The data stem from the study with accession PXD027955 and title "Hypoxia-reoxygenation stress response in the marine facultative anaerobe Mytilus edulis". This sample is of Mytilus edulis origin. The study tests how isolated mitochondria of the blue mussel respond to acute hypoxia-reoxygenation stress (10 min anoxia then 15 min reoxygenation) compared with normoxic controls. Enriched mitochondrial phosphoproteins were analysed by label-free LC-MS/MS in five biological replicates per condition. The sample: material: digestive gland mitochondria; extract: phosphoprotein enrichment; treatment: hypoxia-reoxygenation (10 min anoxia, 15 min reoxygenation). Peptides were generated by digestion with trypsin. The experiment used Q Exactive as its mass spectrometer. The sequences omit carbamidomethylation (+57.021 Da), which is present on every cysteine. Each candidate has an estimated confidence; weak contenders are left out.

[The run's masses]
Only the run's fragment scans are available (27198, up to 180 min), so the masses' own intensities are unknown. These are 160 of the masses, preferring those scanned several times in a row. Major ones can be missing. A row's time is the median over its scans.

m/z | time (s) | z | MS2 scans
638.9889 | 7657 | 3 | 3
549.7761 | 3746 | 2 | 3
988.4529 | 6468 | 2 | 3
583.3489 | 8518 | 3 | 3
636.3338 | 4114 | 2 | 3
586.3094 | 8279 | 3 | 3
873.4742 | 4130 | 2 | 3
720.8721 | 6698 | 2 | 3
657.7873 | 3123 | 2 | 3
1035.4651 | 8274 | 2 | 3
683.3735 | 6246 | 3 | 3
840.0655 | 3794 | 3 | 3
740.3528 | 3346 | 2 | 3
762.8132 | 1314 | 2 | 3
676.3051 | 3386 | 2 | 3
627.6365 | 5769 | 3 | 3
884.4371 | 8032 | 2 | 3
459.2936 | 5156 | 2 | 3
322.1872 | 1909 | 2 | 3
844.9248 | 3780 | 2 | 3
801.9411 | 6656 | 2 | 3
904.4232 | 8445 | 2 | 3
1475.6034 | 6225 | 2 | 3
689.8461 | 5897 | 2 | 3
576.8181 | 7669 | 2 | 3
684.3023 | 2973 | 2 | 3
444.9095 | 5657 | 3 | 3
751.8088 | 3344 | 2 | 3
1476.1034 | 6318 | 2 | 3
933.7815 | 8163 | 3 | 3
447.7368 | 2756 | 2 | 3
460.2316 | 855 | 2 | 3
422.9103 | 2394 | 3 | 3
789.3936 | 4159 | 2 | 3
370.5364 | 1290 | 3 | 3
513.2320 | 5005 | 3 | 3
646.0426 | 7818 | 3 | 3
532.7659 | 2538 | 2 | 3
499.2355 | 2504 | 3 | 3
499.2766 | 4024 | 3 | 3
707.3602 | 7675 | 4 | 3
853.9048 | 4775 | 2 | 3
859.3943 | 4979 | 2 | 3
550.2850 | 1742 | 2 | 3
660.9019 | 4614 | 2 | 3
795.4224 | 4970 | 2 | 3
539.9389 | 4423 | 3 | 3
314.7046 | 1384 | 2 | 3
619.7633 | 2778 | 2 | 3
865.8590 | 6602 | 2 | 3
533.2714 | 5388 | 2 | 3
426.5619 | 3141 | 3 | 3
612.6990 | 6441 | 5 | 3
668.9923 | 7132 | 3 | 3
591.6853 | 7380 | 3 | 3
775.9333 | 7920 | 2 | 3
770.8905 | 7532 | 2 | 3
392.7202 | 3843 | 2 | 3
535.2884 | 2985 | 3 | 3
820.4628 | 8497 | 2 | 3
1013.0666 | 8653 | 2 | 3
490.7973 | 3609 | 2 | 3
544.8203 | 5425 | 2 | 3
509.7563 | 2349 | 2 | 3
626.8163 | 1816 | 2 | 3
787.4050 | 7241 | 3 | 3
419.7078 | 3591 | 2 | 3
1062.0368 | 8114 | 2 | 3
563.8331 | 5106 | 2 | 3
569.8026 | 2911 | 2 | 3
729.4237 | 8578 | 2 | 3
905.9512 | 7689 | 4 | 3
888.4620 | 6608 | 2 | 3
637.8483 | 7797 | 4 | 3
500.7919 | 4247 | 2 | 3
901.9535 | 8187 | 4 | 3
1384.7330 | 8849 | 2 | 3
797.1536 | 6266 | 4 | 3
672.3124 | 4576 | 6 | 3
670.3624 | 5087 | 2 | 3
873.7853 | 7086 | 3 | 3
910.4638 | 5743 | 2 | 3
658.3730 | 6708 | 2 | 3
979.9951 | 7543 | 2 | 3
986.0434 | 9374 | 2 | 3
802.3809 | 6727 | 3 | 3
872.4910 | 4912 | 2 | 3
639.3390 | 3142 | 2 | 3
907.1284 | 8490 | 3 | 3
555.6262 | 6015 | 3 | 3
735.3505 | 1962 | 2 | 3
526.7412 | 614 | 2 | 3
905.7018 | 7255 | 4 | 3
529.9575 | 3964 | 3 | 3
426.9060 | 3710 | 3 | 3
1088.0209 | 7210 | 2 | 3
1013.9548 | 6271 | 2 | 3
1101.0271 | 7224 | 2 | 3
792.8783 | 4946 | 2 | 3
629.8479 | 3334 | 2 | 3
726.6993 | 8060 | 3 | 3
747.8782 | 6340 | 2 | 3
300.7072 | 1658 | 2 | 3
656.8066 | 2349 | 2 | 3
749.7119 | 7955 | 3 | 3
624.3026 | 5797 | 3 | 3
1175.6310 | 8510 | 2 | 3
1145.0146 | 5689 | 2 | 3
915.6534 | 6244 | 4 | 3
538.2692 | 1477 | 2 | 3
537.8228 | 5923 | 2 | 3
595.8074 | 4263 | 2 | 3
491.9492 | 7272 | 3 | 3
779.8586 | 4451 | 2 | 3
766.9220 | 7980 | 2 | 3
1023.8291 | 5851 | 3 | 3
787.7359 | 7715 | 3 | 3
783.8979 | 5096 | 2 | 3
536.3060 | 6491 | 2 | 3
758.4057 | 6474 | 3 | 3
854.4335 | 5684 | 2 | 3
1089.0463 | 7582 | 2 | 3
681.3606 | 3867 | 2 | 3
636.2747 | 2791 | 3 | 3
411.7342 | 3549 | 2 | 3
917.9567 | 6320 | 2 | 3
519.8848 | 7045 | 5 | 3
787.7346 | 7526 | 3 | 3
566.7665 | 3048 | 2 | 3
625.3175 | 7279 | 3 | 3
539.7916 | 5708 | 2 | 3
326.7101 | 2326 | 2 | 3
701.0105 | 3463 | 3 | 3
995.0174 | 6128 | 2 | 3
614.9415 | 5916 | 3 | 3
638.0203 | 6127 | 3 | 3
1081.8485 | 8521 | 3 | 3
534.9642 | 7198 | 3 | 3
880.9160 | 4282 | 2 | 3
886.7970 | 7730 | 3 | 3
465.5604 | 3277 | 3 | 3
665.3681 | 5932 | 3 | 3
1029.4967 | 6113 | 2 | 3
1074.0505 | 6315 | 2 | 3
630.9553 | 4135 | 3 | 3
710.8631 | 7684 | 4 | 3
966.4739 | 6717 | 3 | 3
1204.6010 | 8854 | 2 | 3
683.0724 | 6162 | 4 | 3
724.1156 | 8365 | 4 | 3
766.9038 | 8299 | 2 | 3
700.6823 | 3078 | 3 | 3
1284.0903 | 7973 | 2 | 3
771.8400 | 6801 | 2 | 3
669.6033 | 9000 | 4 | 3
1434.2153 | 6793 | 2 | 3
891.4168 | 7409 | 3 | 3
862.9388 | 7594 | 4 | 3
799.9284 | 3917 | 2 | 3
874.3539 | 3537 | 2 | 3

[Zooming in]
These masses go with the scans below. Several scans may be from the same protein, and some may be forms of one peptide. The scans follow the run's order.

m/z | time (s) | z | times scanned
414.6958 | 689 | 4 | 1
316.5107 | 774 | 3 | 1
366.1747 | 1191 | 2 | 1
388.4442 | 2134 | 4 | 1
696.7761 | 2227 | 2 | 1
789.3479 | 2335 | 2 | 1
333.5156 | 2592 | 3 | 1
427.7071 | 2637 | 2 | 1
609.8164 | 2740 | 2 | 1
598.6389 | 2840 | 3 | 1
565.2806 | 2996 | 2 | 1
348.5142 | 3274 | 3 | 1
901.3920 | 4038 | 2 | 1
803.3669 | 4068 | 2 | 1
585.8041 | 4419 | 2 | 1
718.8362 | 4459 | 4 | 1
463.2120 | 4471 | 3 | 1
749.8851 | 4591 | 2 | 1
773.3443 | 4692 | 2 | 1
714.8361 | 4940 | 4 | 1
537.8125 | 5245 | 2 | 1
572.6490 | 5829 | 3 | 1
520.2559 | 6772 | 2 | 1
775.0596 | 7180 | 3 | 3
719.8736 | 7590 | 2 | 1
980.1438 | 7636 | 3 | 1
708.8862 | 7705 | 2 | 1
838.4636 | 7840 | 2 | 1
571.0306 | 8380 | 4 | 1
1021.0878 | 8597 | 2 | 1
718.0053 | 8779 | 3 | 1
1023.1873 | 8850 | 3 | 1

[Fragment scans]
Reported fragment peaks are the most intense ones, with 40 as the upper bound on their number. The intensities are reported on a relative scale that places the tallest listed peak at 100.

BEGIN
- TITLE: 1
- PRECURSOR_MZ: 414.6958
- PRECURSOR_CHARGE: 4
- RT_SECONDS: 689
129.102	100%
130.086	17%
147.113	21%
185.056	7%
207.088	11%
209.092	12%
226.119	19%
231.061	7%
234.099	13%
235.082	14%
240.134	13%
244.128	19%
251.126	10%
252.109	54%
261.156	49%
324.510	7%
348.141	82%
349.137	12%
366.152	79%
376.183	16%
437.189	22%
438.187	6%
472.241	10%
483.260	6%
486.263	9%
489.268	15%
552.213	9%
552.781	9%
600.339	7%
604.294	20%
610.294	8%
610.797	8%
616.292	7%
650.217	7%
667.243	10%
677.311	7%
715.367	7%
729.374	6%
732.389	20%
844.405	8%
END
ID: HNNADDEKKDLDNK, probability 99%
Matched peaks: 129.102 (y1-H2O) | 348.141 (b3-H2O) | 366.152 (b3) | 252.109 (b2) | 261.156 (y2) | 437.189 (b4) | 147.113 (y1) | 732.389 (y6) | 604.294 (y5) | 244.128 (y2-NH3) | 130.086 (y1-NH3) | 376.183 (y3) | 489.268 (y4) | 235.082 (b2-NH3) | 234.099 (b2-H2O) | 472.241 (y4-NH3) | 667.243 (b6) | 552.213 (b5) | 552.781 (y9^2) | 486.263 (y8-H2O^2) | 610.797 (y10^2 isotope) | 610.294 (y10^2) | 650.217 (b6-NH3) | 715.367 (y6-NH3) | 231.061 (internal-DD)

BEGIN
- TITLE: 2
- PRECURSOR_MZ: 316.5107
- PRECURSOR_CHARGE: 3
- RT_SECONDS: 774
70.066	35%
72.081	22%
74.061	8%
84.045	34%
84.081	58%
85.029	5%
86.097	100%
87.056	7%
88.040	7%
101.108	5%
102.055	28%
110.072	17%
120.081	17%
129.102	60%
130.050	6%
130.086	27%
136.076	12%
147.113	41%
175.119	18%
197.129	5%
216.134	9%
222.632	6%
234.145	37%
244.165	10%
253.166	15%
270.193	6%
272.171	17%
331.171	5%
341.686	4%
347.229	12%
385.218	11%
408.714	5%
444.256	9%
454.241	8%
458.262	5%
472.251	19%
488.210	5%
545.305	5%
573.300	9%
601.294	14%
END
ID: LRDSELSK, probability 99%
Matched peaks: 86.097 (Imm-L/I) | 129.102 (y1-H2O) | 84.081 (Imm-K-NH3) | 147.113 (y1) | 234.145 (y2) | 84.045 (Imm-E-H2O) | 102.055 (Imm-E) | 130.086 (y1-NH3) | 472.251 (b4) | 253.166 (b2-NH3) | 601.294 (b5) | 347.229 (y3) | 385.218 (b3) | 444.256 (a4) | 216.134 (y2-H2O) | 573.300 (a5) | 74.061 (y1^2) | 454.241 (b4-H2O) | 88.040 (Imm-D) | 270.193 (b2) | 458.262 (y4-H2O) | 408.714 (y7-H2O^2) | 101.108 (Imm-K) | 488.210 (internal-RDSE)

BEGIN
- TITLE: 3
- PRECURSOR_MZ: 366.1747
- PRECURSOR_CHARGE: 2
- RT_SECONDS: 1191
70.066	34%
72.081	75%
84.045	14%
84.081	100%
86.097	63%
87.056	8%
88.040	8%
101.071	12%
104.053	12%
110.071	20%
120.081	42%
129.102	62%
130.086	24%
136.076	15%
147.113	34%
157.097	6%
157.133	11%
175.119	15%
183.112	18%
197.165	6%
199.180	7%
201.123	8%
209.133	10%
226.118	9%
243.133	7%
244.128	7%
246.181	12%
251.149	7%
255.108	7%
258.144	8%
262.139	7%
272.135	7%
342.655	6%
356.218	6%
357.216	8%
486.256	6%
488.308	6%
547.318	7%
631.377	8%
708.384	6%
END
ID: no reliable match

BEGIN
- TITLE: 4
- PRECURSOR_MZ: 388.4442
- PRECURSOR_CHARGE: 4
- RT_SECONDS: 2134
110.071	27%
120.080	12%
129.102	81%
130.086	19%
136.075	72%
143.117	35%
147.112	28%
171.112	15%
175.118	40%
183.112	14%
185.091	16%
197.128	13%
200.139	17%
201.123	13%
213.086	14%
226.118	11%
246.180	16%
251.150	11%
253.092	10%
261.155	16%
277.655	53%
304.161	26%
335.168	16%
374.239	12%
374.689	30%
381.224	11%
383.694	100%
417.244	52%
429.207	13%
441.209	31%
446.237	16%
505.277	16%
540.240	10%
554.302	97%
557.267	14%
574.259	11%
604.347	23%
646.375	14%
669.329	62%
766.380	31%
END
ID: AKNDQIDPDHLER, probability 99%
Matched peaks: 383.694 (y6^2) | 554.302 (y4) | 669.329 (y5) | 277.655 (y4^2) | 417.244 (y3) | 175.118 (y1) | 441.209 (y7^2) | 766.380 (y6) | 374.689 (y6-H2O^2) | 110.071 (Imm-H) | 304.161 (y2) | 200.139 (b2) | 335.168 (y5^2) | 185.091 (internal-DP-CO) | 557.267 (b5) | 183.112 (b2-NH3) | 213.086 (internal-DP) | 429.207 (b4) | 251.150 (internal-HL) | 253.092 (internal-DH) | 540.240 (b5-NH3)

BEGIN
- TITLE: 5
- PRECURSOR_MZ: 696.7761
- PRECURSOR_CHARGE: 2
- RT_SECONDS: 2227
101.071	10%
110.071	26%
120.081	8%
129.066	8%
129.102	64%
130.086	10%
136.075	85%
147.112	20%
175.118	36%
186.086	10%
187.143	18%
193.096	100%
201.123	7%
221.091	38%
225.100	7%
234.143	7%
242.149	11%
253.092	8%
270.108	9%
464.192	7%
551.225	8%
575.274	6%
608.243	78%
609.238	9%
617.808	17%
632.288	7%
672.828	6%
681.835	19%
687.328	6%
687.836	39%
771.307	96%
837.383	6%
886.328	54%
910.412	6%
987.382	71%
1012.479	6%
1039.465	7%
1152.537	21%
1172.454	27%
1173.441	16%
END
ID: GYGQTDYGSCER, probability 99%
Matched peaks: 193.096 (a2) | 771.307 (y6) | 136.075 (Imm-Y) | 608.243 (y5) | 987.382 (y8) | 886.328 (y7) | 221.091 (b2) | 175.118 (y1) | 1172.454 (y10) | 101.071 (Imm-Q) | 186.086 (internal-GQ) | 551.225 (y4) | 464.192 (y3)

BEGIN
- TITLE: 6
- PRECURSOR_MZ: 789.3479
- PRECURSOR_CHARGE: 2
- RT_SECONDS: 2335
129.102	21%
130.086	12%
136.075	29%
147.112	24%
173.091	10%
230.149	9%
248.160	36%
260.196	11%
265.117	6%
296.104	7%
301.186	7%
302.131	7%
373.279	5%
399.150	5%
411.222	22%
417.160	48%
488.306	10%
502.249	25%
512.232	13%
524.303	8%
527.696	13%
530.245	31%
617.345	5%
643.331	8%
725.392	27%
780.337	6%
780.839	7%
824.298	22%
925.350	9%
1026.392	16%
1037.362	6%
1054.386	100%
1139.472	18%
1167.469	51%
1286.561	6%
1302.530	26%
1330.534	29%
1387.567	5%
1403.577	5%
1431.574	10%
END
ID: CYNRDDTEIYTK, probability 99%
Matched peaks: 1054.386 (b8) | 1167.469 (b9) | 248.160 (y2) | 1330.534 (b10) | 136.075 (Imm-Y) | 1302.530 (a10) | 147.112 (y1) | 824.298 (b6) | 411.222 (y3) | 129.102 (y1-H2O) | 1139.472 (a9) | 1026.392 (a8) | 527.696 (b8^2) | 130.086 (y1-NH3) | 1431.574 (b11) | 230.149 (y2-H2O) | 925.350 (b7) | 524.303 (y4) | 780.839 (parent-NH3^2) | 296.104 (a2) | 780.337 (parent-H2O^2) | 1037.362 (b8-NH3) | 265.117 (internal-YT) | 1403.577 (a11)

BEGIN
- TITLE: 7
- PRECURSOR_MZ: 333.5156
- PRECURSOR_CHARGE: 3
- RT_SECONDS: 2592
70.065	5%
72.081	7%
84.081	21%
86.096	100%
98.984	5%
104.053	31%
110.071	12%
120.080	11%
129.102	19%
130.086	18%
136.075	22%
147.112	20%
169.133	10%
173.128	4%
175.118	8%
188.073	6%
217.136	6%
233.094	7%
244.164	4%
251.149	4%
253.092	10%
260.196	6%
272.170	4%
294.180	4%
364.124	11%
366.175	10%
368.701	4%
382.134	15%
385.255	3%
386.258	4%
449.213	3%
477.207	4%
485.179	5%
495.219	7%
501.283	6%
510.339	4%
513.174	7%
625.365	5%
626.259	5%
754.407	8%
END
ID: IMEDHIIK, probability 98%
Matched peaks: 86.096 (Imm-L/I) | 104.053 (Imm-M) | 84.081 (Imm-K-NH3) | 147.112 (y1) | 129.102 (y1-H2O) | 130.086 (y1-NH3) | 382.134 (internal-EDH) | 110.071 (Imm-H) | 364.124 (internal-EDH-H2O) | 366.175 (internal-DHI) | 253.092 (internal-DH) | 754.407 (y6) | 513.174 (internal-MEDH) | 495.219 (internal-EDHI) | 260.196 (y2) | 217.136 (a2) | 625.365 (y5) | 626.259 (b5) | 251.149 (internal-HI) | 368.701 (y6-H2O^2) | 510.339 (y4)

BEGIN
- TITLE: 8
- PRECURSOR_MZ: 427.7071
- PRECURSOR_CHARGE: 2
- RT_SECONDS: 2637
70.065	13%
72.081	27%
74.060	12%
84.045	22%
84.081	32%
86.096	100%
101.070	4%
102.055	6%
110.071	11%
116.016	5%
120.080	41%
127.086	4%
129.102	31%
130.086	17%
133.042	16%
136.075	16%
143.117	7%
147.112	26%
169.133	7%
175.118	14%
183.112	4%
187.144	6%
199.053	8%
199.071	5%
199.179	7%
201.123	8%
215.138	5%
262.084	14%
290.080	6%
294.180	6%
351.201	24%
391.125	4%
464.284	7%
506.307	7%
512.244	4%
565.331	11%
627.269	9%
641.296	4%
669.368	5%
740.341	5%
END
ID: CETIGFK, probability 99%
Matched peaks: 86.096 (Imm-L/I) | 120.080 (Imm-F) | 84.081 (Imm-K-NH3) | 129.102 (y1-H2O) | 147.112 (y1) | 351.201 (y3) | 84.045 (Imm-E-H2O) | 130.086 (y1-NH3) | 133.042 (a1) | 262.084 (a2) | 74.060 (Imm-T) | 565.331 (y5) | 464.284 (y4) | 294.180 (y2) | 102.055 (Imm-E) | 290.080 (b2) | 187.144 (internal-TI-CO) | 215.138 (internal-TI) | 391.125 (b3)

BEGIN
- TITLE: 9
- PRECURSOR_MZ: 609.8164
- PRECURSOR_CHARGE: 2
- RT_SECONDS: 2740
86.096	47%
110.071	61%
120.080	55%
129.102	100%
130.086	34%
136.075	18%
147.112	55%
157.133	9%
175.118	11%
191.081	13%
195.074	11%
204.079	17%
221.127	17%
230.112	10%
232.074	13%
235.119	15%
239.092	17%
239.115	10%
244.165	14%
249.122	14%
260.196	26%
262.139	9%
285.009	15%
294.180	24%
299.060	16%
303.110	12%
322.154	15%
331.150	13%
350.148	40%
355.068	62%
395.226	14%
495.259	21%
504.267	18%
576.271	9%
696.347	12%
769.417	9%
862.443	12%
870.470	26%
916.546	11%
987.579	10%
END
ID: NPHTQFVTFK, probability 99%
Matched peaks: 129.102 (y1-H2O) | 110.071 (Imm-H) | 120.080 (Imm-F) | 147.112 (y1) | 130.086 (y1-NH3) | 870.470 (y7) | 294.180 (y2) | 495.259 (y8-H2O^2) | 504.267 (y8^2) | 395.226 (y3) | 331.150 (b3-H2O) | 195.074 (b2-NH3) | 769.417 (y6)

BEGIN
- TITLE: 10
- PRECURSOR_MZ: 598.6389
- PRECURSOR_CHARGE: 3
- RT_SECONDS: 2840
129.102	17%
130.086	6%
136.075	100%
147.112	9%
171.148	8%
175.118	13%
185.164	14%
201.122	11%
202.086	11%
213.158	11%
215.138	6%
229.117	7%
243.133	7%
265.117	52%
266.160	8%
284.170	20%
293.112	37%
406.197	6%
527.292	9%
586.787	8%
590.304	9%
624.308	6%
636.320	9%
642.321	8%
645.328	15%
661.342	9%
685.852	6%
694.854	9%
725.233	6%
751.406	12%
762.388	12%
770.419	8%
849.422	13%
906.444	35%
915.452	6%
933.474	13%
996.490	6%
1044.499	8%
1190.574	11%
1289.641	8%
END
ID: YELVVEQYKDKDHK, probability 99%
Matched peaks: 136.075 (Imm-Y) | 265.117 (a2) | 293.112 (b2) | 284.170 (y2) | 129.102 (y1-H2O) | 645.328 (y10^2) | 185.164 (internal-LV-CO) | 933.474 (y7) | 751.406 (y12^2) | 1190.574 (y9) | 213.158 (internal-LV) | 201.122 (internal-VE-CO) | 147.112 (y1) | 527.292 (y4) | 636.320 (y10-H2O^2) | 694.854 (y11^2) | 1044.499 (y8-NH3) | 1289.641 (y10) | 642.321 (y5) | 770.419 (y6) | 266.160 (y2-H2O) | 586.787 (y9-H2O^2) | 229.117 (internal-VE) | 243.133 (internal-EL) | 406.197 (b3) | 215.138 (internal-EL-CO) | 915.452 (y7-H2O) | 624.308 (y5-H2O) | 130.086 (y1-NH3) | 685.852 (y11-H2O^2)

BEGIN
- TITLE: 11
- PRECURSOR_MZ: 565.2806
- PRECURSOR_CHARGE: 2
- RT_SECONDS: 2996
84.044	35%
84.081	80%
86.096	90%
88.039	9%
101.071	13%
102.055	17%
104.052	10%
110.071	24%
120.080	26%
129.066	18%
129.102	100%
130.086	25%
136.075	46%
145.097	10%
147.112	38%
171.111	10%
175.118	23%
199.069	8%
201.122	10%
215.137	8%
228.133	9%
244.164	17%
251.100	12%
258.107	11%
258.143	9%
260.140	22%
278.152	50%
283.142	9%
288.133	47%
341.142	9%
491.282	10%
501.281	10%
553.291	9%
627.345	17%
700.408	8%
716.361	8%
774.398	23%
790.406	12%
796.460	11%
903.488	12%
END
ID: NLEGVGYYSK, probability 40%
Matched peaks: 129.102 (y1-H2O) | 86.096 (Imm-L/I) | 84.081 (Imm-K-NH3) | 136.075 (Imm-Y) | 147.112 (y1) | 84.044 (Imm-E-H2O) | 130.086 (y1-NH3) | 102.055 (Imm-E) | 228.133 (b2) | 716.361 (y6)

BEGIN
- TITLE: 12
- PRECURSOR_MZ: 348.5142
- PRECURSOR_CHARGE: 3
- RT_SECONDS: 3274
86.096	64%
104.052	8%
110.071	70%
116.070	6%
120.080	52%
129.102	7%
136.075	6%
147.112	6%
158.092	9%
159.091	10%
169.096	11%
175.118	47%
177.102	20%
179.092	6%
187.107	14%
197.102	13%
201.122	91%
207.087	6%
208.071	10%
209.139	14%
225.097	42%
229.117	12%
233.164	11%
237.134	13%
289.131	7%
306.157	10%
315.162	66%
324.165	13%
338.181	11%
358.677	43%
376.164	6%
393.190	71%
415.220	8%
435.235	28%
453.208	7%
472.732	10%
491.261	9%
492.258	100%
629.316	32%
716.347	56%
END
ID: VDLSHVSMR, probability 99%
Matched peaks: 492.258 (y4) | 201.122 (internal-LS) | 393.190 (y3) | 110.071 (Imm-H) | 315.162 (y5^2) | 86.096 (Imm-L/I) | 716.347 (y6) | 175.118 (y1) | 358.677 (y6^2) | 225.097 (internal-SH) | 629.316 (y5) | 209.139 (internal-HV-CO) | 187.107 (a2) | 197.102 (internal-SH-CO) | 324.165 (internal-SHV) | 237.134 (internal-HV) | 229.117 (internal-DL) | 338.181 (internal-LSH) | 472.732 (y8^2) | 306.157 (y2) | 158.092 (y1-NH3) | 104.052 (Imm-M) | 415.220 (b4) | 453.208 (internal-DLSH) | 289.131 (y2-NH3) | 376.164 (y3-NH3) | 207.087 (internal-SH-H2O)

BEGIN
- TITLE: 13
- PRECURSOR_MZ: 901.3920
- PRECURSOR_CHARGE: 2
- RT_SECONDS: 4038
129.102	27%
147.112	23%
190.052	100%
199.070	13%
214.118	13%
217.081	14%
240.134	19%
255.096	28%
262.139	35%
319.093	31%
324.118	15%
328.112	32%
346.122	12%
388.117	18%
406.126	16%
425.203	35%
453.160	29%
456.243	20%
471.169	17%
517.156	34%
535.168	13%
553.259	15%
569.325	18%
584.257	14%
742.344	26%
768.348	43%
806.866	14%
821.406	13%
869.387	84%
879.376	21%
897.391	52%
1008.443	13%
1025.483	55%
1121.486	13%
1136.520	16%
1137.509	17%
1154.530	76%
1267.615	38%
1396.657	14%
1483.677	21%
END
ID: [Acetyl]-M[Oxidation]ESEIEKESQQYDK, probability 99%
Matched peaks: 190.052 (b1) | 869.387 (parent-CH4SO^2) | 1154.530 (y9) | 1025.483 (y8) | 897.391 (y7) | 768.348 (y6) | 1267.615 (y10) | 262.139 (y2) | 425.203 (y3) | 517.156 (b4-H2O) | 328.112 (internal-ESE-H2O) | 319.093 (b2) | 255.096 (b2-CH4SO) | 129.102 (y1-H2O) | 742.344 (y12^2) | 147.112 (y1) | 1483.677 (y12) | 879.376 (y7-H2O) | 388.117 (b3-H2O) | 471.169 (b4-CH4SO) | 1137.509 (y9-NH3) | 406.126 (b3) | 1136.520 (y9-H2O) | 553.259 (y4) | 584.257 (b5-CH4SO) | 1396.657 (y11) | 217.081 (internal-ES) | 806.866 (y13^2) | 199.070 (internal-ES-H2O) | 535.168 (b4) | 346.122 (internal-ESE)

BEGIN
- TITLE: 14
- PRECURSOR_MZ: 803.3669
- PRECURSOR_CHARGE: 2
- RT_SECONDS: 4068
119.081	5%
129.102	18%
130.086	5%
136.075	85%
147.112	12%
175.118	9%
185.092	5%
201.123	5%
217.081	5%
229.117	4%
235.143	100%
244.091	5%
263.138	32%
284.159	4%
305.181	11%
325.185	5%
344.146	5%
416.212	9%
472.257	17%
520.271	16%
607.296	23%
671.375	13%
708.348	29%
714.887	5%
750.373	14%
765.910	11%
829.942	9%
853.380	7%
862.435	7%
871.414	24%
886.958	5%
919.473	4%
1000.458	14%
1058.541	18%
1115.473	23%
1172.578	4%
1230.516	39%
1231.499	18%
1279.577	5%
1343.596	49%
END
ID: YVLDDEYTSSQGTK, probability 99%
Matched peaks: 235.143 (a2) | 136.075 (Imm-Y) | 1343.596 (y12) | 1230.516 (y11) | 263.138 (b2) | 708.348 (y7) | 871.414 (y8) | 1115.473 (y10) | 607.296 (y6) | 129.102 (y1-H2O) | 520.271 (y5) | 1000.458 (y9) | 147.112 (y1) | 305.181 (y3) | 416.212 (y4-NH3) | 344.146 (internal-LDD) | 130.086 (y1-NH3) | 201.123 (internal-LD-CO) | 229.117 (internal-LD)

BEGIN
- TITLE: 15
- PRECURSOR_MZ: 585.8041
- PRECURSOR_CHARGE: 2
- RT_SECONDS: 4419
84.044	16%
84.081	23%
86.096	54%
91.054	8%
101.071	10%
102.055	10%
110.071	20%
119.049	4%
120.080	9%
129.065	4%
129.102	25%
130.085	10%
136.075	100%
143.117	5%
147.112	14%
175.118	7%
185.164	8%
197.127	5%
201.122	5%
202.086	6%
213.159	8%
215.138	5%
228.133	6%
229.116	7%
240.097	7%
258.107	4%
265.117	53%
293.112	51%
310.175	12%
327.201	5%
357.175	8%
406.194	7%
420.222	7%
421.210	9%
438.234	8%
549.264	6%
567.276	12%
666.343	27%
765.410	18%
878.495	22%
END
Relative to scan 10, this peptide measures about 623.30 Da lighter. Shared peaks include that scan's b2, b3 and y1. Shifted by that mass: scan 10's y7 to 310.175 (y2 here), y9 to 567.276 (y4 here), y10 to 666.343 (y5 here).
ID: YELVVEQYK, probability 99%
Matched peaks: 136.075 (Imm-Y) | 86.096 (Imm-L/I) | 265.117 (a2) | 293.112 (b2) | 666.343 (y5) | 129.102 (y1-H2O) | 84.081 (Imm-K-NH3) | 878.495 (y7) | 765.410 (y6) | 84.044 (Imm-E-H2O) | 147.112 (y1) | 567.276 (y4) | 310.175 (y2) | 102.055 (Imm-E) | 130.085 (y1-NH3) | 101.071 (Imm-Q) | 421.210 (y3-NH3) | 213.159 (internal-LV) | 357.175 (internal-VEQ) | 185.164 (internal-LV-CO) | 438.234 (y3) | 240.097 (internal-EQ-H2O) | 420.222 (y3-H2O) | 229.116 (internal-VE) | 406.194 (b3) | 549.264 (y4-H2O) | 201.122 (internal-VE-CO) | 258.107 (internal-EQ)

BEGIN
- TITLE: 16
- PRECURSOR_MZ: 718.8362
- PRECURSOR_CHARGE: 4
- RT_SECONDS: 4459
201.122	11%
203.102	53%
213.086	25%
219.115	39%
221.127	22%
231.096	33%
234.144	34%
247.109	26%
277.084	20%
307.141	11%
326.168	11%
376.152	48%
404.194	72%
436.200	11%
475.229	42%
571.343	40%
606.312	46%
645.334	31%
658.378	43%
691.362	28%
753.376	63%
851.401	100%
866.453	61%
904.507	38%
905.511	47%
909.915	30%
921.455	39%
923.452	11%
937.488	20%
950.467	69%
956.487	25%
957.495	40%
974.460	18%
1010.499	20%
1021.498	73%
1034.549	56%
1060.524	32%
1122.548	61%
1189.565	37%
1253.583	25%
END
ID: TEM[Oxidation]EVEEEQTKDEKNPALFGLSDSK as its M+2 isotope, probability 75%; else TEM[Oxidation]EVEEEQTKDEKN[Deamidated]PALFGLSDSK as its M+1 isotope, probability 10%
Either deamidation, or the instrument picked a heavier isotope.
Matched peaks for the first candidate: 753.376 (y7) | 866.453 (y8) | 1034.549 (y10) | 203.102 (a2) | 376.152 (internal-M[Oxidation]EV) | 606.312 (y6) | 234.144 (y2) | 231.096 (b2) | 213.086 (b2-H2O) | 937.488 (y9) | 436.200 (y4)

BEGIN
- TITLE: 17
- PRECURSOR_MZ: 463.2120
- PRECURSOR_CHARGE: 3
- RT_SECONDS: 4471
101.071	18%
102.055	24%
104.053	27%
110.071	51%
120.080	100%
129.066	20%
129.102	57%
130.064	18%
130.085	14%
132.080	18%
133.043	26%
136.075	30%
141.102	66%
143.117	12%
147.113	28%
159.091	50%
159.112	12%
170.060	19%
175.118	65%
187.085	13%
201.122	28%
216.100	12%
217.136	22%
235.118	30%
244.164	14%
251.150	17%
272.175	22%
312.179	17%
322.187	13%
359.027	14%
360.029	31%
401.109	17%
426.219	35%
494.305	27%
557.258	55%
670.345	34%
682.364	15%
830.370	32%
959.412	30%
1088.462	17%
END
ID: LWEECLMNHR, probability 98%
Matched peaks: 175.118 (y1) | 557.258 (y4) | 110.071 (Imm-H) | 159.091 (Imm-W) | 426.219 (y3) | 670.345 (y5) | 830.370 (y6) | 959.412 (y7) | 104.053 (Imm-M) | 133.043 (Imm-C(cam)) | 102.055 (Imm-E) | 272.175 (a2) | 312.179 (y2) | 1088.462 (y8)

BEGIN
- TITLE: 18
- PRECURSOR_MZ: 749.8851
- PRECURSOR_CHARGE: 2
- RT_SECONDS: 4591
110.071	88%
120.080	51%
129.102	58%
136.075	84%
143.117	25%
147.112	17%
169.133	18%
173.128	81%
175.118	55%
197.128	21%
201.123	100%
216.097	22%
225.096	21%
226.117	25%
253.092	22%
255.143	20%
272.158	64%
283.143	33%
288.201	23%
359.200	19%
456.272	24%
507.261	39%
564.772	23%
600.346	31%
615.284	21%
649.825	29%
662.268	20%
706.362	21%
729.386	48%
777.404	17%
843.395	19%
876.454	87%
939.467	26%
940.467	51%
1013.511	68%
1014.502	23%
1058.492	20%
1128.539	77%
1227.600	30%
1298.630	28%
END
ID: SLAVDHFEQLSPR, probability 99%
Matched peaks: 201.123 (b2) | 110.071 (Imm-H) | 876.454 (y7) | 173.128 (a2) | 1128.539 (y9) | 1013.511 (y8) | 272.158 (b3) | 175.118 (y1) | 120.080 (Imm-F) | 729.386 (y6) | 507.261 (y8^2) | 600.346 (y5) | 1227.600 (b11) | 649.825 (y11^2) | 1298.630 (y11) | 564.772 (y9^2) | 253.092 (internal-DH) | 706.362 (y12^2) | 225.096 (internal-DH-CO) | 255.143 (y2-NH3) | 359.200 (y3)

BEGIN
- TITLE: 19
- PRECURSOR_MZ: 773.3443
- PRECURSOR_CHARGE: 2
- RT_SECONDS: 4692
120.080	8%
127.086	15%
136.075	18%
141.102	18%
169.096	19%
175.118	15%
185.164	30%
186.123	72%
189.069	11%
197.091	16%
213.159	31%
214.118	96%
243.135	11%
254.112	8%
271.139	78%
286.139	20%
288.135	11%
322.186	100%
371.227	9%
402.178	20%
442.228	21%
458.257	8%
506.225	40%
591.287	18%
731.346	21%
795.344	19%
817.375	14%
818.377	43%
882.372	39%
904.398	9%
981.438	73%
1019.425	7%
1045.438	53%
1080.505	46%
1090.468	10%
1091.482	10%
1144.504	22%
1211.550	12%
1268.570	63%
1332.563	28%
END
ID: NVGMVYSGM[Oxidation]GPDFR, probability 99%
Matched peaks: 322.186 (y2) | 214.118 (b2) | 271.139 (b3) | 981.438 (y9-CH4SO) | 186.123 (a2) | 1268.570 (y12-CH4SO) | 1045.438 (y9) | 1080.505 (y10-CH4SO) | 818.377 (y8-CH4SO) | 882.372 (y8) | 1332.563 (y12) | 1144.504 (y10) | 731.346 (y7-CH4SO) | 402.178 (b4) | 795.344 (y7) | 591.287 (y5) | 136.075 (Imm-Y) | 197.091 (b2-NH3) | 175.118 (y1) | 1211.550 (y11-CH4SO) | 288.135 (internal-VGM) | 189.069 (internal-GM) | 254.112 (b3-NH3) | 120.080 (Imm-F)

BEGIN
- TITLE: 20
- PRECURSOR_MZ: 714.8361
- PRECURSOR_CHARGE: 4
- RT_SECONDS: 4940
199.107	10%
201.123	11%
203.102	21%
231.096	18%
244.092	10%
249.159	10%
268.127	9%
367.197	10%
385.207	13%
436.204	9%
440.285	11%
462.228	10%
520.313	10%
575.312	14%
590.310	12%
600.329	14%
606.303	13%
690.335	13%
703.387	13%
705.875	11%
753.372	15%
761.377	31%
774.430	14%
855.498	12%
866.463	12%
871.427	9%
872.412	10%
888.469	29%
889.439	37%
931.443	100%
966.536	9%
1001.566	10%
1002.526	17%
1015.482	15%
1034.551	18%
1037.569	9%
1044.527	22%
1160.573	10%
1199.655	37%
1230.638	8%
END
ID: TEMEVEEEQTKDEKN[Deamidated]PALFGLSDSK as its M+1 isotope, probability 65%; else TEMEVEEEQTKDEKNPALFGLSDSK as its M+2 isotope, probability 20%
Either deamidation, or the instrument picked a heavier isotope.
Matched peaks for the first candidate: 761.377 (y14^2) | 203.102 (a2) | 231.096 (b2) | 1034.551 (y10) | 753.372 (y7) | 606.303 (y6) | 866.463 (y8) | 436.204 (y4)

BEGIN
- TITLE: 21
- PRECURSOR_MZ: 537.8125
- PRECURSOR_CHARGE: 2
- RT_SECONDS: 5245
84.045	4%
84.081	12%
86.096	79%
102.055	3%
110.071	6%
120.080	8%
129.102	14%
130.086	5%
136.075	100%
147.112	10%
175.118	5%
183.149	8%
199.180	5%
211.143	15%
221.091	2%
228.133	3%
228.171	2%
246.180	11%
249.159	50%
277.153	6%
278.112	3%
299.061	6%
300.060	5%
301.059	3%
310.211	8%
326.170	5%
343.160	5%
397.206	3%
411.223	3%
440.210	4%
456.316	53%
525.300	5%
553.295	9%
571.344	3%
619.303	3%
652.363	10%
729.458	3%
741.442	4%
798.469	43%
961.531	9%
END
ID: LYGGLDPLVK, probability 99%
Matched peaks: 136.075 (Imm-Y) | 86.096 (Imm-L/I) | 456.316 (y4) | 249.159 (a2) | 798.469 (y8) | 211.143 (internal-PL) | 129.102 (y1-H2O) | 84.081 (Imm-K-NH3) | 246.180 (y2) | 147.112 (y1) | 961.531 (y9) | 183.149 (internal-PL-CO) | 310.211 (internal-PLV) | 277.153 (b2) | 343.160 (internal-GGLD) | 130.086 (y1-NH3) | 326.170 (internal-LDP) | 741.442 (y7) | 571.344 (y5) | 278.112 (internal-YGG) | 619.303 (b6) | 228.133 (internal-GGL) | 228.171 (y2-H2O) | 221.091 (internal-YG)

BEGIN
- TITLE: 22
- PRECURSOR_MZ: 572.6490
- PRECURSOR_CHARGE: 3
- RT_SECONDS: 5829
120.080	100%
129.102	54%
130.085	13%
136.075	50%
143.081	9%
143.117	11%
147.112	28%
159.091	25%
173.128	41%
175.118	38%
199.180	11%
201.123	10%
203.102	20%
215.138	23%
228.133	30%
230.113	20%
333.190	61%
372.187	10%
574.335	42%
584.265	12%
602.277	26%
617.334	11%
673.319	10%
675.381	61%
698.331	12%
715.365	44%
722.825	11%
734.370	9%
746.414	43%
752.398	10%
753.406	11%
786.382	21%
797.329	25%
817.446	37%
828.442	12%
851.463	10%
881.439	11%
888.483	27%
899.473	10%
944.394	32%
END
ID: TENKELLAAATGAIWK, probability 99%
Matched peaks: 333.190 (y2) | 675.381 (y6) | 129.102 (y1-H2O) | 715.365 (b6) | 746.414 (y7) | 574.335 (y5) | 817.446 (y8) | 147.112 (y1) | 888.483 (y9) | 602.277 (b5) | 159.091 (Imm-W) | 203.102 (a2) | 230.113 (internal-ATG) | 130.085 (y1-NH3) | 828.442 (b7) | 698.331 (b6-NH3) | 584.265 (b5-H2O) | 899.473 (b8) | 372.187 (internal-ENK) | 143.081 (internal-AA)

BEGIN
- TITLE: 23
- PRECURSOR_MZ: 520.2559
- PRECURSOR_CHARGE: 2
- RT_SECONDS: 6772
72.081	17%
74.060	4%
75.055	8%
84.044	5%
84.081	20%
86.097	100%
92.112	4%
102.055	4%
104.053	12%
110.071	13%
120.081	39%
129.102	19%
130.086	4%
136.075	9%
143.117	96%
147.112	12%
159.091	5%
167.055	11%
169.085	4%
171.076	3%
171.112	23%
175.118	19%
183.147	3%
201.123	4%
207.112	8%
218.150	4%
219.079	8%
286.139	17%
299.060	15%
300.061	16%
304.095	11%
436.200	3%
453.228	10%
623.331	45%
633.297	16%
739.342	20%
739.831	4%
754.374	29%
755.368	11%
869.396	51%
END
ID: GIDMGLFMR, probability 99%
Matched peaks: 86.097 (Imm-L/I) | 143.117 (a2) | 869.396 (y7) | 623.331 (y5) | 120.081 (Imm-F) | 754.374 (y6) | 171.112 (b2) | 175.118 (y1) | 286.139 (b3) | 104.053 (Imm-M) | 304.095 (internal-DMG) | 453.228 (y3) | 436.200 (y3-NH3)

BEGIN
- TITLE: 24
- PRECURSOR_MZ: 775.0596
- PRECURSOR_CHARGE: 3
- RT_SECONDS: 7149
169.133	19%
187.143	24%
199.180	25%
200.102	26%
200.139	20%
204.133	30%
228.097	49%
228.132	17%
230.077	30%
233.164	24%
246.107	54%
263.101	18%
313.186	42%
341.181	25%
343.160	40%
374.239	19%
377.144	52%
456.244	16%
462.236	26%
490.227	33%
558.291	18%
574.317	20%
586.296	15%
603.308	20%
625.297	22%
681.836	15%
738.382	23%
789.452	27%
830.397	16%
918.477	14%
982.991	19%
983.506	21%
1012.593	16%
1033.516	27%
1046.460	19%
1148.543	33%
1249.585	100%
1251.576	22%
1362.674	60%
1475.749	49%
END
ID: SGTIFDNILITDDESKAEAVGK, probability 75%
Matched peaks: 1249.585 (y12) | 1362.674 (y13) | 246.107 (b3) | 377.144 (internal-FDN) | 1475.749 (y14) | 228.097 (b3-H2O) | 343.160 (internal-DNI) | 490.227 (internal-IFDN) | 1148.543 (y11) | 204.133 (y2) | 230.077 (internal-DN) | 1033.516 (y10) | 789.452 (y8) | 341.181 (b4-H2O) | 738.382 (y14^2) | 625.297 (y12^2) | 574.317 (y6) | 200.139 (internal-KA) | 982.991 (y18^2) | 374.239 (y4) | 263.101 (internal-FD) | 228.132 (internal-NI) | 456.244 (internal-DNIL) | 830.397 (b8-H2O) | 681.836 (y13^2) | 918.477 (y9)

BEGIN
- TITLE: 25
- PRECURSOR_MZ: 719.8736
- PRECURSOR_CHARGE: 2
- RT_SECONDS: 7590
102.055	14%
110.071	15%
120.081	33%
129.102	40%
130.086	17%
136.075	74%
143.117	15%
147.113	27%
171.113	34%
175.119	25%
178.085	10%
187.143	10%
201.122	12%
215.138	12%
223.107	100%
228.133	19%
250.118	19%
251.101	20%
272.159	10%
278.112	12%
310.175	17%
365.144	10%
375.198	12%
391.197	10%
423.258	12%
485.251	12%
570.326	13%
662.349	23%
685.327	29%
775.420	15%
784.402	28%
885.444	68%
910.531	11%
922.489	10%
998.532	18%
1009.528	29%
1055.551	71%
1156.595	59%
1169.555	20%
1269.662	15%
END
ID: GVLCSFISSLAER, probability 95%
Matched peaks: 129.102 (a2) | 120.081 (Imm-F) | 1009.528 (y9) | 175.119 (y1) | 662.349 (y6) | 1169.555 (y10) | 775.420 (y7) | 102.055 (Imm-E) | 375.198 (y3) | 922.489 (y8) | 272.159 (internal-SLA)
Apparently also in the isolation window: VALTGLTVAEYFR (2+, m/z 720.40): 171.113 (b2) | 485.251 (y3) | 685.327 (y5) | 885.444 (y7) | 998.532 (y8) | 1055.551 (y9) | 1156.595 (y10)

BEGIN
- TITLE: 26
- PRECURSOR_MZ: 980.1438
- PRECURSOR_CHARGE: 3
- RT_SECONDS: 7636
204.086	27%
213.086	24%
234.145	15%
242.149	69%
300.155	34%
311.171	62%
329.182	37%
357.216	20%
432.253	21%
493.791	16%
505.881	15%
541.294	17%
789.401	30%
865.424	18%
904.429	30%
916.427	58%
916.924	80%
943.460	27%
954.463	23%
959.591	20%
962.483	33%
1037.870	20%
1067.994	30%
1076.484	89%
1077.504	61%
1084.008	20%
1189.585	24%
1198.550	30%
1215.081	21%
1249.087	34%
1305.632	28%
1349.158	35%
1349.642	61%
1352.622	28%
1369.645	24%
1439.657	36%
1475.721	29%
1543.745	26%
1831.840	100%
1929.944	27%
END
ID: LQSITFDTSLPGTHSYLGDDLEDISGR as its M+1 isotope, probability 90%
Matched peaks: 1831.840 (y17) | 1076.484 (y10) | 916.924 (y17^2 isotope) | 242.149 (b2) | 311.171 (b3-H2O) | 916.427 (y17^2) | 329.182 (b3) | 1439.657 (y13) | 789.401 (y7) | 904.429 (y8) | 1352.622 (y12) | 1189.585 (y11) | 432.253 (y4)

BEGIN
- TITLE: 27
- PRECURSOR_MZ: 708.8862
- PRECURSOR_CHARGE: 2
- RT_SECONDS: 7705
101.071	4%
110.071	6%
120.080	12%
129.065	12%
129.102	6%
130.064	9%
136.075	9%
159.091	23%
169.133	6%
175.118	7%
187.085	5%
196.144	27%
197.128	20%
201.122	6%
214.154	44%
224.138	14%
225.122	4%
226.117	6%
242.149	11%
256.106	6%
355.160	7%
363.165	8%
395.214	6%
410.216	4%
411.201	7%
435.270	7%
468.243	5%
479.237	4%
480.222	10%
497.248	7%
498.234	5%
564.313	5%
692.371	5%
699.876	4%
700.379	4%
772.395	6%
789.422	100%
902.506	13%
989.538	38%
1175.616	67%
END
ID: QIWSLPQELFR, probability 99%
Matched peaks: 789.422 (y6) | 1175.616 (y9) | 214.154 (a2) | 989.538 (y8) | 159.091 (Imm-W) | 224.138 (b2-H2O) | 902.506 (y7) | 120.080 (Imm-F) | 242.149 (b2) | 355.160 (internal-PQE) | 175.118 (y1) | 435.270 (y3) | 411.201 (b3-NH3) | 497.248 (b4-H2O) | 201.122 (internal-SL) | 772.395 (y6-NH3) | 226.117 (internal-PQ) | 395.214 (y6^2) | 468.243 (internal-LPQE) | 564.313 (y4) | 498.234 (b4-NH3) | 692.371 (y5) | 700.379 (parent-H2O^2 isotope) | 699.876 (parent-H2O^2) | 101.071 (a1) | 225.122 (b2-NH3) | 410.216 (b3-H2O)

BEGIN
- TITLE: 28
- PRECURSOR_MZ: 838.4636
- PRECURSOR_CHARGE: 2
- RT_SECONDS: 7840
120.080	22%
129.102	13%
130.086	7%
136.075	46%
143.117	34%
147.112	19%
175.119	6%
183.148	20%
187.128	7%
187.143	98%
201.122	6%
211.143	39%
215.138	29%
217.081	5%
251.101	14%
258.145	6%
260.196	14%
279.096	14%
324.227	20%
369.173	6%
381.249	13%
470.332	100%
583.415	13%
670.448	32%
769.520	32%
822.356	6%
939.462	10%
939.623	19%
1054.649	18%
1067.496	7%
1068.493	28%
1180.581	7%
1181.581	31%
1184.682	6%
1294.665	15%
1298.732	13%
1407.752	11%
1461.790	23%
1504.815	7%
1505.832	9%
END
ID: TIYDEDGLVSLPLIK, probability 99%
Matched peaks: 470.332 (y4) | 187.143 (a2) | 136.075 (Imm-Y) | 211.143 (internal-LP) | 670.448 (y6) | 769.520 (y7) | 215.138 (b2) | 1461.790 (y13) | 324.227 (internal-LPL) | 183.148 (internal-LP-CO) | 147.112 (y1) | 939.623 (y9) | 1054.649 (y10) | 279.096 (internal-YD) | 251.101 (internal-YD-CO) | 260.196 (y2) | 129.102 (y1-H2O) | 583.415 (y5) | 130.086 (y1-NH3) | 201.122 (internal-SL)

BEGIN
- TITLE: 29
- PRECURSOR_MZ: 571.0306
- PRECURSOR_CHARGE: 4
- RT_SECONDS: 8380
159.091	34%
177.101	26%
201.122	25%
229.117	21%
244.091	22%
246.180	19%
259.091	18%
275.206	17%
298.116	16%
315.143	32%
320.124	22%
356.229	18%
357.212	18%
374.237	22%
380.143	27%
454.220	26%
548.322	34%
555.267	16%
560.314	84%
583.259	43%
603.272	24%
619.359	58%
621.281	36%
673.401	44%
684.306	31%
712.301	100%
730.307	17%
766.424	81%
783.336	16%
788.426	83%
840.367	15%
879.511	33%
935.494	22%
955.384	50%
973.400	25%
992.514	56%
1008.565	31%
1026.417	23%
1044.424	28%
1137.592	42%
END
ID: EWREEAGDAVEELFACLKK as its M+1 isotope, probability 99%
Matched peaks: 712.301 (b5-H2O) | 766.424 (y6) | 619.359 (y5) | 955.384 (b8-H2O) | 583.259 (b4-H2O) | 1137.592 (y9) | 548.322 (y4) | 159.091 (Imm-W) | 879.511 (y7) | 1008.565 (y8) | 1044.424 (b9) | 454.220 (b3-H2O) | 973.400 (b8) | 201.122 (internal-VE-CO) | 1026.417 (b9-H2O) | 244.091 (internal-AGD) | 229.117 (internal-VE) | 259.091 (internal-EE) | 275.206 (y2) | 730.307 (b5) | 298.116 (b2-H2O) | 783.336 (b6-H2O) | 840.367 (b7-H2O)

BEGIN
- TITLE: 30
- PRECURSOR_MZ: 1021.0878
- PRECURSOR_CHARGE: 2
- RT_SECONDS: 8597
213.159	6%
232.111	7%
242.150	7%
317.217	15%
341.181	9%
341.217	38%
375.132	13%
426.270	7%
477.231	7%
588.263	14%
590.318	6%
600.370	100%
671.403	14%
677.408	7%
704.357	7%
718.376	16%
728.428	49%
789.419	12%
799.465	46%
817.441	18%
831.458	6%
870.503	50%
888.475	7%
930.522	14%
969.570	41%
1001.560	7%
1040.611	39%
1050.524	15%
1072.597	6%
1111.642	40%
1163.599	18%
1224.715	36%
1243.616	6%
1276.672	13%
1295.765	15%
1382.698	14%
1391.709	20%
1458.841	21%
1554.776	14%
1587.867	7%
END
ID: LVQIEYALAAVAAGAPSVGIK, probability 99%
Matched peaks: 600.370 (y6) | 870.503 (y10) | 728.428 (y8) | 799.465 (y9) | 969.570 (y11) | 1111.642 (y13) | 1040.611 (y12) | 341.217 (b3) | 1224.715 (y14) | 1458.841 (y16) | 817.441 (b7) | 1295.765 (y15) | 317.217 (y3) | 930.522 (b8) | 671.403 (y7) | 341.181 (internal-PSVG) | 242.150 (internal-QI) | 477.231 (internal-IEYA) | 1001.560 (b9) | 1587.867 (y17) | 1072.597 (b10) | 213.159 (b2)

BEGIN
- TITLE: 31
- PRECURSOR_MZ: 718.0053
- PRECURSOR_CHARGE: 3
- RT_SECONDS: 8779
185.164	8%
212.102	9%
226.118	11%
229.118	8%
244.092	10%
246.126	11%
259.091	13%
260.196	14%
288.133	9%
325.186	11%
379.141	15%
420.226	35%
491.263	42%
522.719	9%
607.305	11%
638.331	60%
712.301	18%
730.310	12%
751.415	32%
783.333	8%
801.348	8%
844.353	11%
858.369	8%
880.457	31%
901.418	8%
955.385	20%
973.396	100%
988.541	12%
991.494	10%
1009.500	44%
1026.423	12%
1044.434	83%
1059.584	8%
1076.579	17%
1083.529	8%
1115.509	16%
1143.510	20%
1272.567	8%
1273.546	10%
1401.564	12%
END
ID: EWREEAGDAVEELFACLK, probability 99%
Matched peaks: 973.396 (b8) | 1044.434 (b9) | 638.331 (y5) | 1009.500 (y8) | 491.263 (y4) | 420.226 (y3) | 751.415 (y6) | 880.457 (y7) | 955.385 (b8-H2O) | 1143.510 (b10) | 712.301 (b5-H2O) | 1115.509 (a10) | 379.141 (internal-FAC) | 260.196 (y2) | 259.091 (internal-EE) | 1026.423 (b9-H2O) | 730.310 (b5) | 991.494 (y8-H2O) | 244.092 (internal-AGD) | 522.719 (b9^2) | 288.133 (a2) | 858.369 (b7) | 783.333 (b6-H2O) | 229.118 (internal-VE) | 801.348 (b6)

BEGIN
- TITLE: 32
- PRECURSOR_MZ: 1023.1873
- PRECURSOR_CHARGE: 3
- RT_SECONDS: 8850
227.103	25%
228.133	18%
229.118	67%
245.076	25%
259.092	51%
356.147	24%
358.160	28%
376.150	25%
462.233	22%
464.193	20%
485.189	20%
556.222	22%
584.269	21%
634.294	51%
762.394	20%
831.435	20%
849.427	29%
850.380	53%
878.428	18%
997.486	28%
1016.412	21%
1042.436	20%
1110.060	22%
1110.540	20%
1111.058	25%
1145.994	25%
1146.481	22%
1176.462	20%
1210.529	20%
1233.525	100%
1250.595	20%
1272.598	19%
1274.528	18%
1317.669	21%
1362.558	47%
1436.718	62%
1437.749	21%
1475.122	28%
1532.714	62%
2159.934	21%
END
ID: not identified

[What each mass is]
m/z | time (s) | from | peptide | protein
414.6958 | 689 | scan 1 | HNNADDEKKDLDNK | TOR1AIP (A0A8S3Q991)
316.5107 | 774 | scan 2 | LRDSELSK | protein-tyrosine-phosphatase (A0A8S3TGL1)
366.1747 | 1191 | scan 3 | no label | -
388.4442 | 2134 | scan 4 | AKNDQIDPDHLER | Uncharacterized protein (A0A8S3Q620)
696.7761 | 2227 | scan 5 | GYGQTDYGSCER | Uncharacterized protein (A0A8S3Q620)
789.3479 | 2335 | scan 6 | CYNRDDTEIYTK | Tetraspanin (A0A8S3V7D8)
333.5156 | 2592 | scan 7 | IMEDHIIK | Tim44-like domain-containing protein (A0A8S3SUG1)
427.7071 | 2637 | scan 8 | CETIGFK | Uncharacterized protein (A0A8S3SI03)
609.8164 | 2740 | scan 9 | NPHTQFVTFK | Small ribosomal subunit protein mS25 (A0A8S3SXW2)
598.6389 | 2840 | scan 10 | YELVVEQYKDKDHK | Uncharacterized protein (A0A8S3Q620)
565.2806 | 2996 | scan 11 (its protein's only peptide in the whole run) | NLEGVGYYSK (only a guess) | G-protein coupled receptors family 1 profile domain-containing protein (A0A8S3QH06), if the peptide is right (rests on one peptide)
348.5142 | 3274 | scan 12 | VDLSHVSMR | Uncharacterized protein (A0A8S3UH89)
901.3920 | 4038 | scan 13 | [Acetyl]-M[Oxidation]ESEIEKESQQYDK | protein-tyrosine-phosphatase (A0A8S3TGL1)
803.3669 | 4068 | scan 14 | YVLDDEYTSSQGTK | Tyrosine-protein kinase (A0A8S3UN54)
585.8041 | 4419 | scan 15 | YELVVEQYK | Uncharacterized protein (A0A8S3Q620)
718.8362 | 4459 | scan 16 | TEM[Oxidation]EVEEEQTKDEKNPALFGLSDSK as its M+2 isotope (uncertain) | Small ribosomal subunit protein mS25 (A0A8S3SXW2)
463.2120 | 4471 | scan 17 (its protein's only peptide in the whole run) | LWEECLMNHR | ER membrane protein complex subunit 2 (A0A8S3SE89) (rests on one peptide)
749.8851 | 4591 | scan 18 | SLAVDHFEQLSPR | TOR1AIP (A0A8S3Q991)
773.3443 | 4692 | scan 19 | NVGMVYSGM[Oxidation]GPDFR | Proteasome subunit alpha type (A0A8S3UYV2)
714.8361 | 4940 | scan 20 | TEMEVEEEQTKDEKN[Deamidated]PALFGLSDSK as its M+1 isotope (uncertain) | Small ribosomal subunit protein mS25 (A0A8S3SXW2)
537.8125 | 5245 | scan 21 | LYGGLDPLVK | ARMC4 (A0A8S3U6V1)
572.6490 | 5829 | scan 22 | TENKELLAAATGAIWK | ARMC4 (A0A8S3U6V1)
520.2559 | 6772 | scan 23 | GIDMGLFMR | Uncharacterized protein (A0A8S3SI03)
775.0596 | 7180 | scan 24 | SGTIFDNILITDDESKAEAVGK (uncertain) | -
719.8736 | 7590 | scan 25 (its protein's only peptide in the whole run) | GVLCSFISSLAER | Elongator complex protein 5 (A0A8S3UER0) (rests on one peptide)
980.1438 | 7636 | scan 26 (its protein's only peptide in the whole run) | LQSITFDTSLPGTHSYLGDDLEDISGR as its M+1 isotope | CRBN (A0A8S3VLU4) (rests on one peptide)
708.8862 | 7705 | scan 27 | QIWSLPQELFR | Uncharacterized protein (A0A8S3Q620)
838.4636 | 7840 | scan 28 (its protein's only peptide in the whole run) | TIYDEDGLVSLPLIK | CRBN (A0A8S3VLU4) (rests on one peptide)
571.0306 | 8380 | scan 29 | EWREEAGDAVEELFACLKK as its M+1 isotope | Uncharacterized protein (A0A8S3Q620)
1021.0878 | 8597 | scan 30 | LVQIEYALAAVAAGAPSVGIK | Proteasome subunit alpha type (A0A8S3UYV2)
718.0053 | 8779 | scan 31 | EWREEAGDAVEELFACLK | Uncharacterized protein (A0A8S3Q620)
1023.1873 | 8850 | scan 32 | no label | -

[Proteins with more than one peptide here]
- Scans 1 and 18: 2 peptides of TOR1AIP (MEDL_7376, A0A8S3Q991). These scans cover residues 227-240 and 252-264 of its 347 residues.
- Scans 2 and 13: 2 peptides of protein-tyrosine-phosphatase (MEDL_45482, A0A8S3TGL1). These scans cover residues 1-14 and 390-397 of its 432 residues.
- Scans 4, 5, 10, 15, 27, 29 and 31: 7 peptides of Uncharacterized protein (MEDL_5060, A0A8S3Q620). These scans cover residues 110-121, 226-238, 272-282, 290-303 and 315-333 of its 482 residues.
- Scans 8 and 23: 2 peptides of Uncharacterized protein (MEDL_33274, A0A8S3SI03). These scans cover residues 36-42 and 113-121 of its 150 residues.
- Scans 9, 16 and 20: 2 peptides of Small ribosomal subunit protein mS25 (MEDL_35000, A0A8S3SXW2). These scans cover residues 59-68 and 109-133 of its 165 residues.
- Scans 19 and 30: 2 peptides of Proteasome subunit alpha type (MEDL_62465, A0A8S3UYV2). These scans cover residues 18-38 and 70-83 of its 231 residues.
- Scans 21 and 22: 2 peptides of ARMC4 (MEDL_50795, A0A8S3U6V1). These scans cover residues 170-179 and 184-199 of its 451 residues.
- Scans 26 and 28: 2 peptides of CRBN (MEDL_67344, A0A8S3VLU4). These scans cover residues 63-104 of its 337 residues.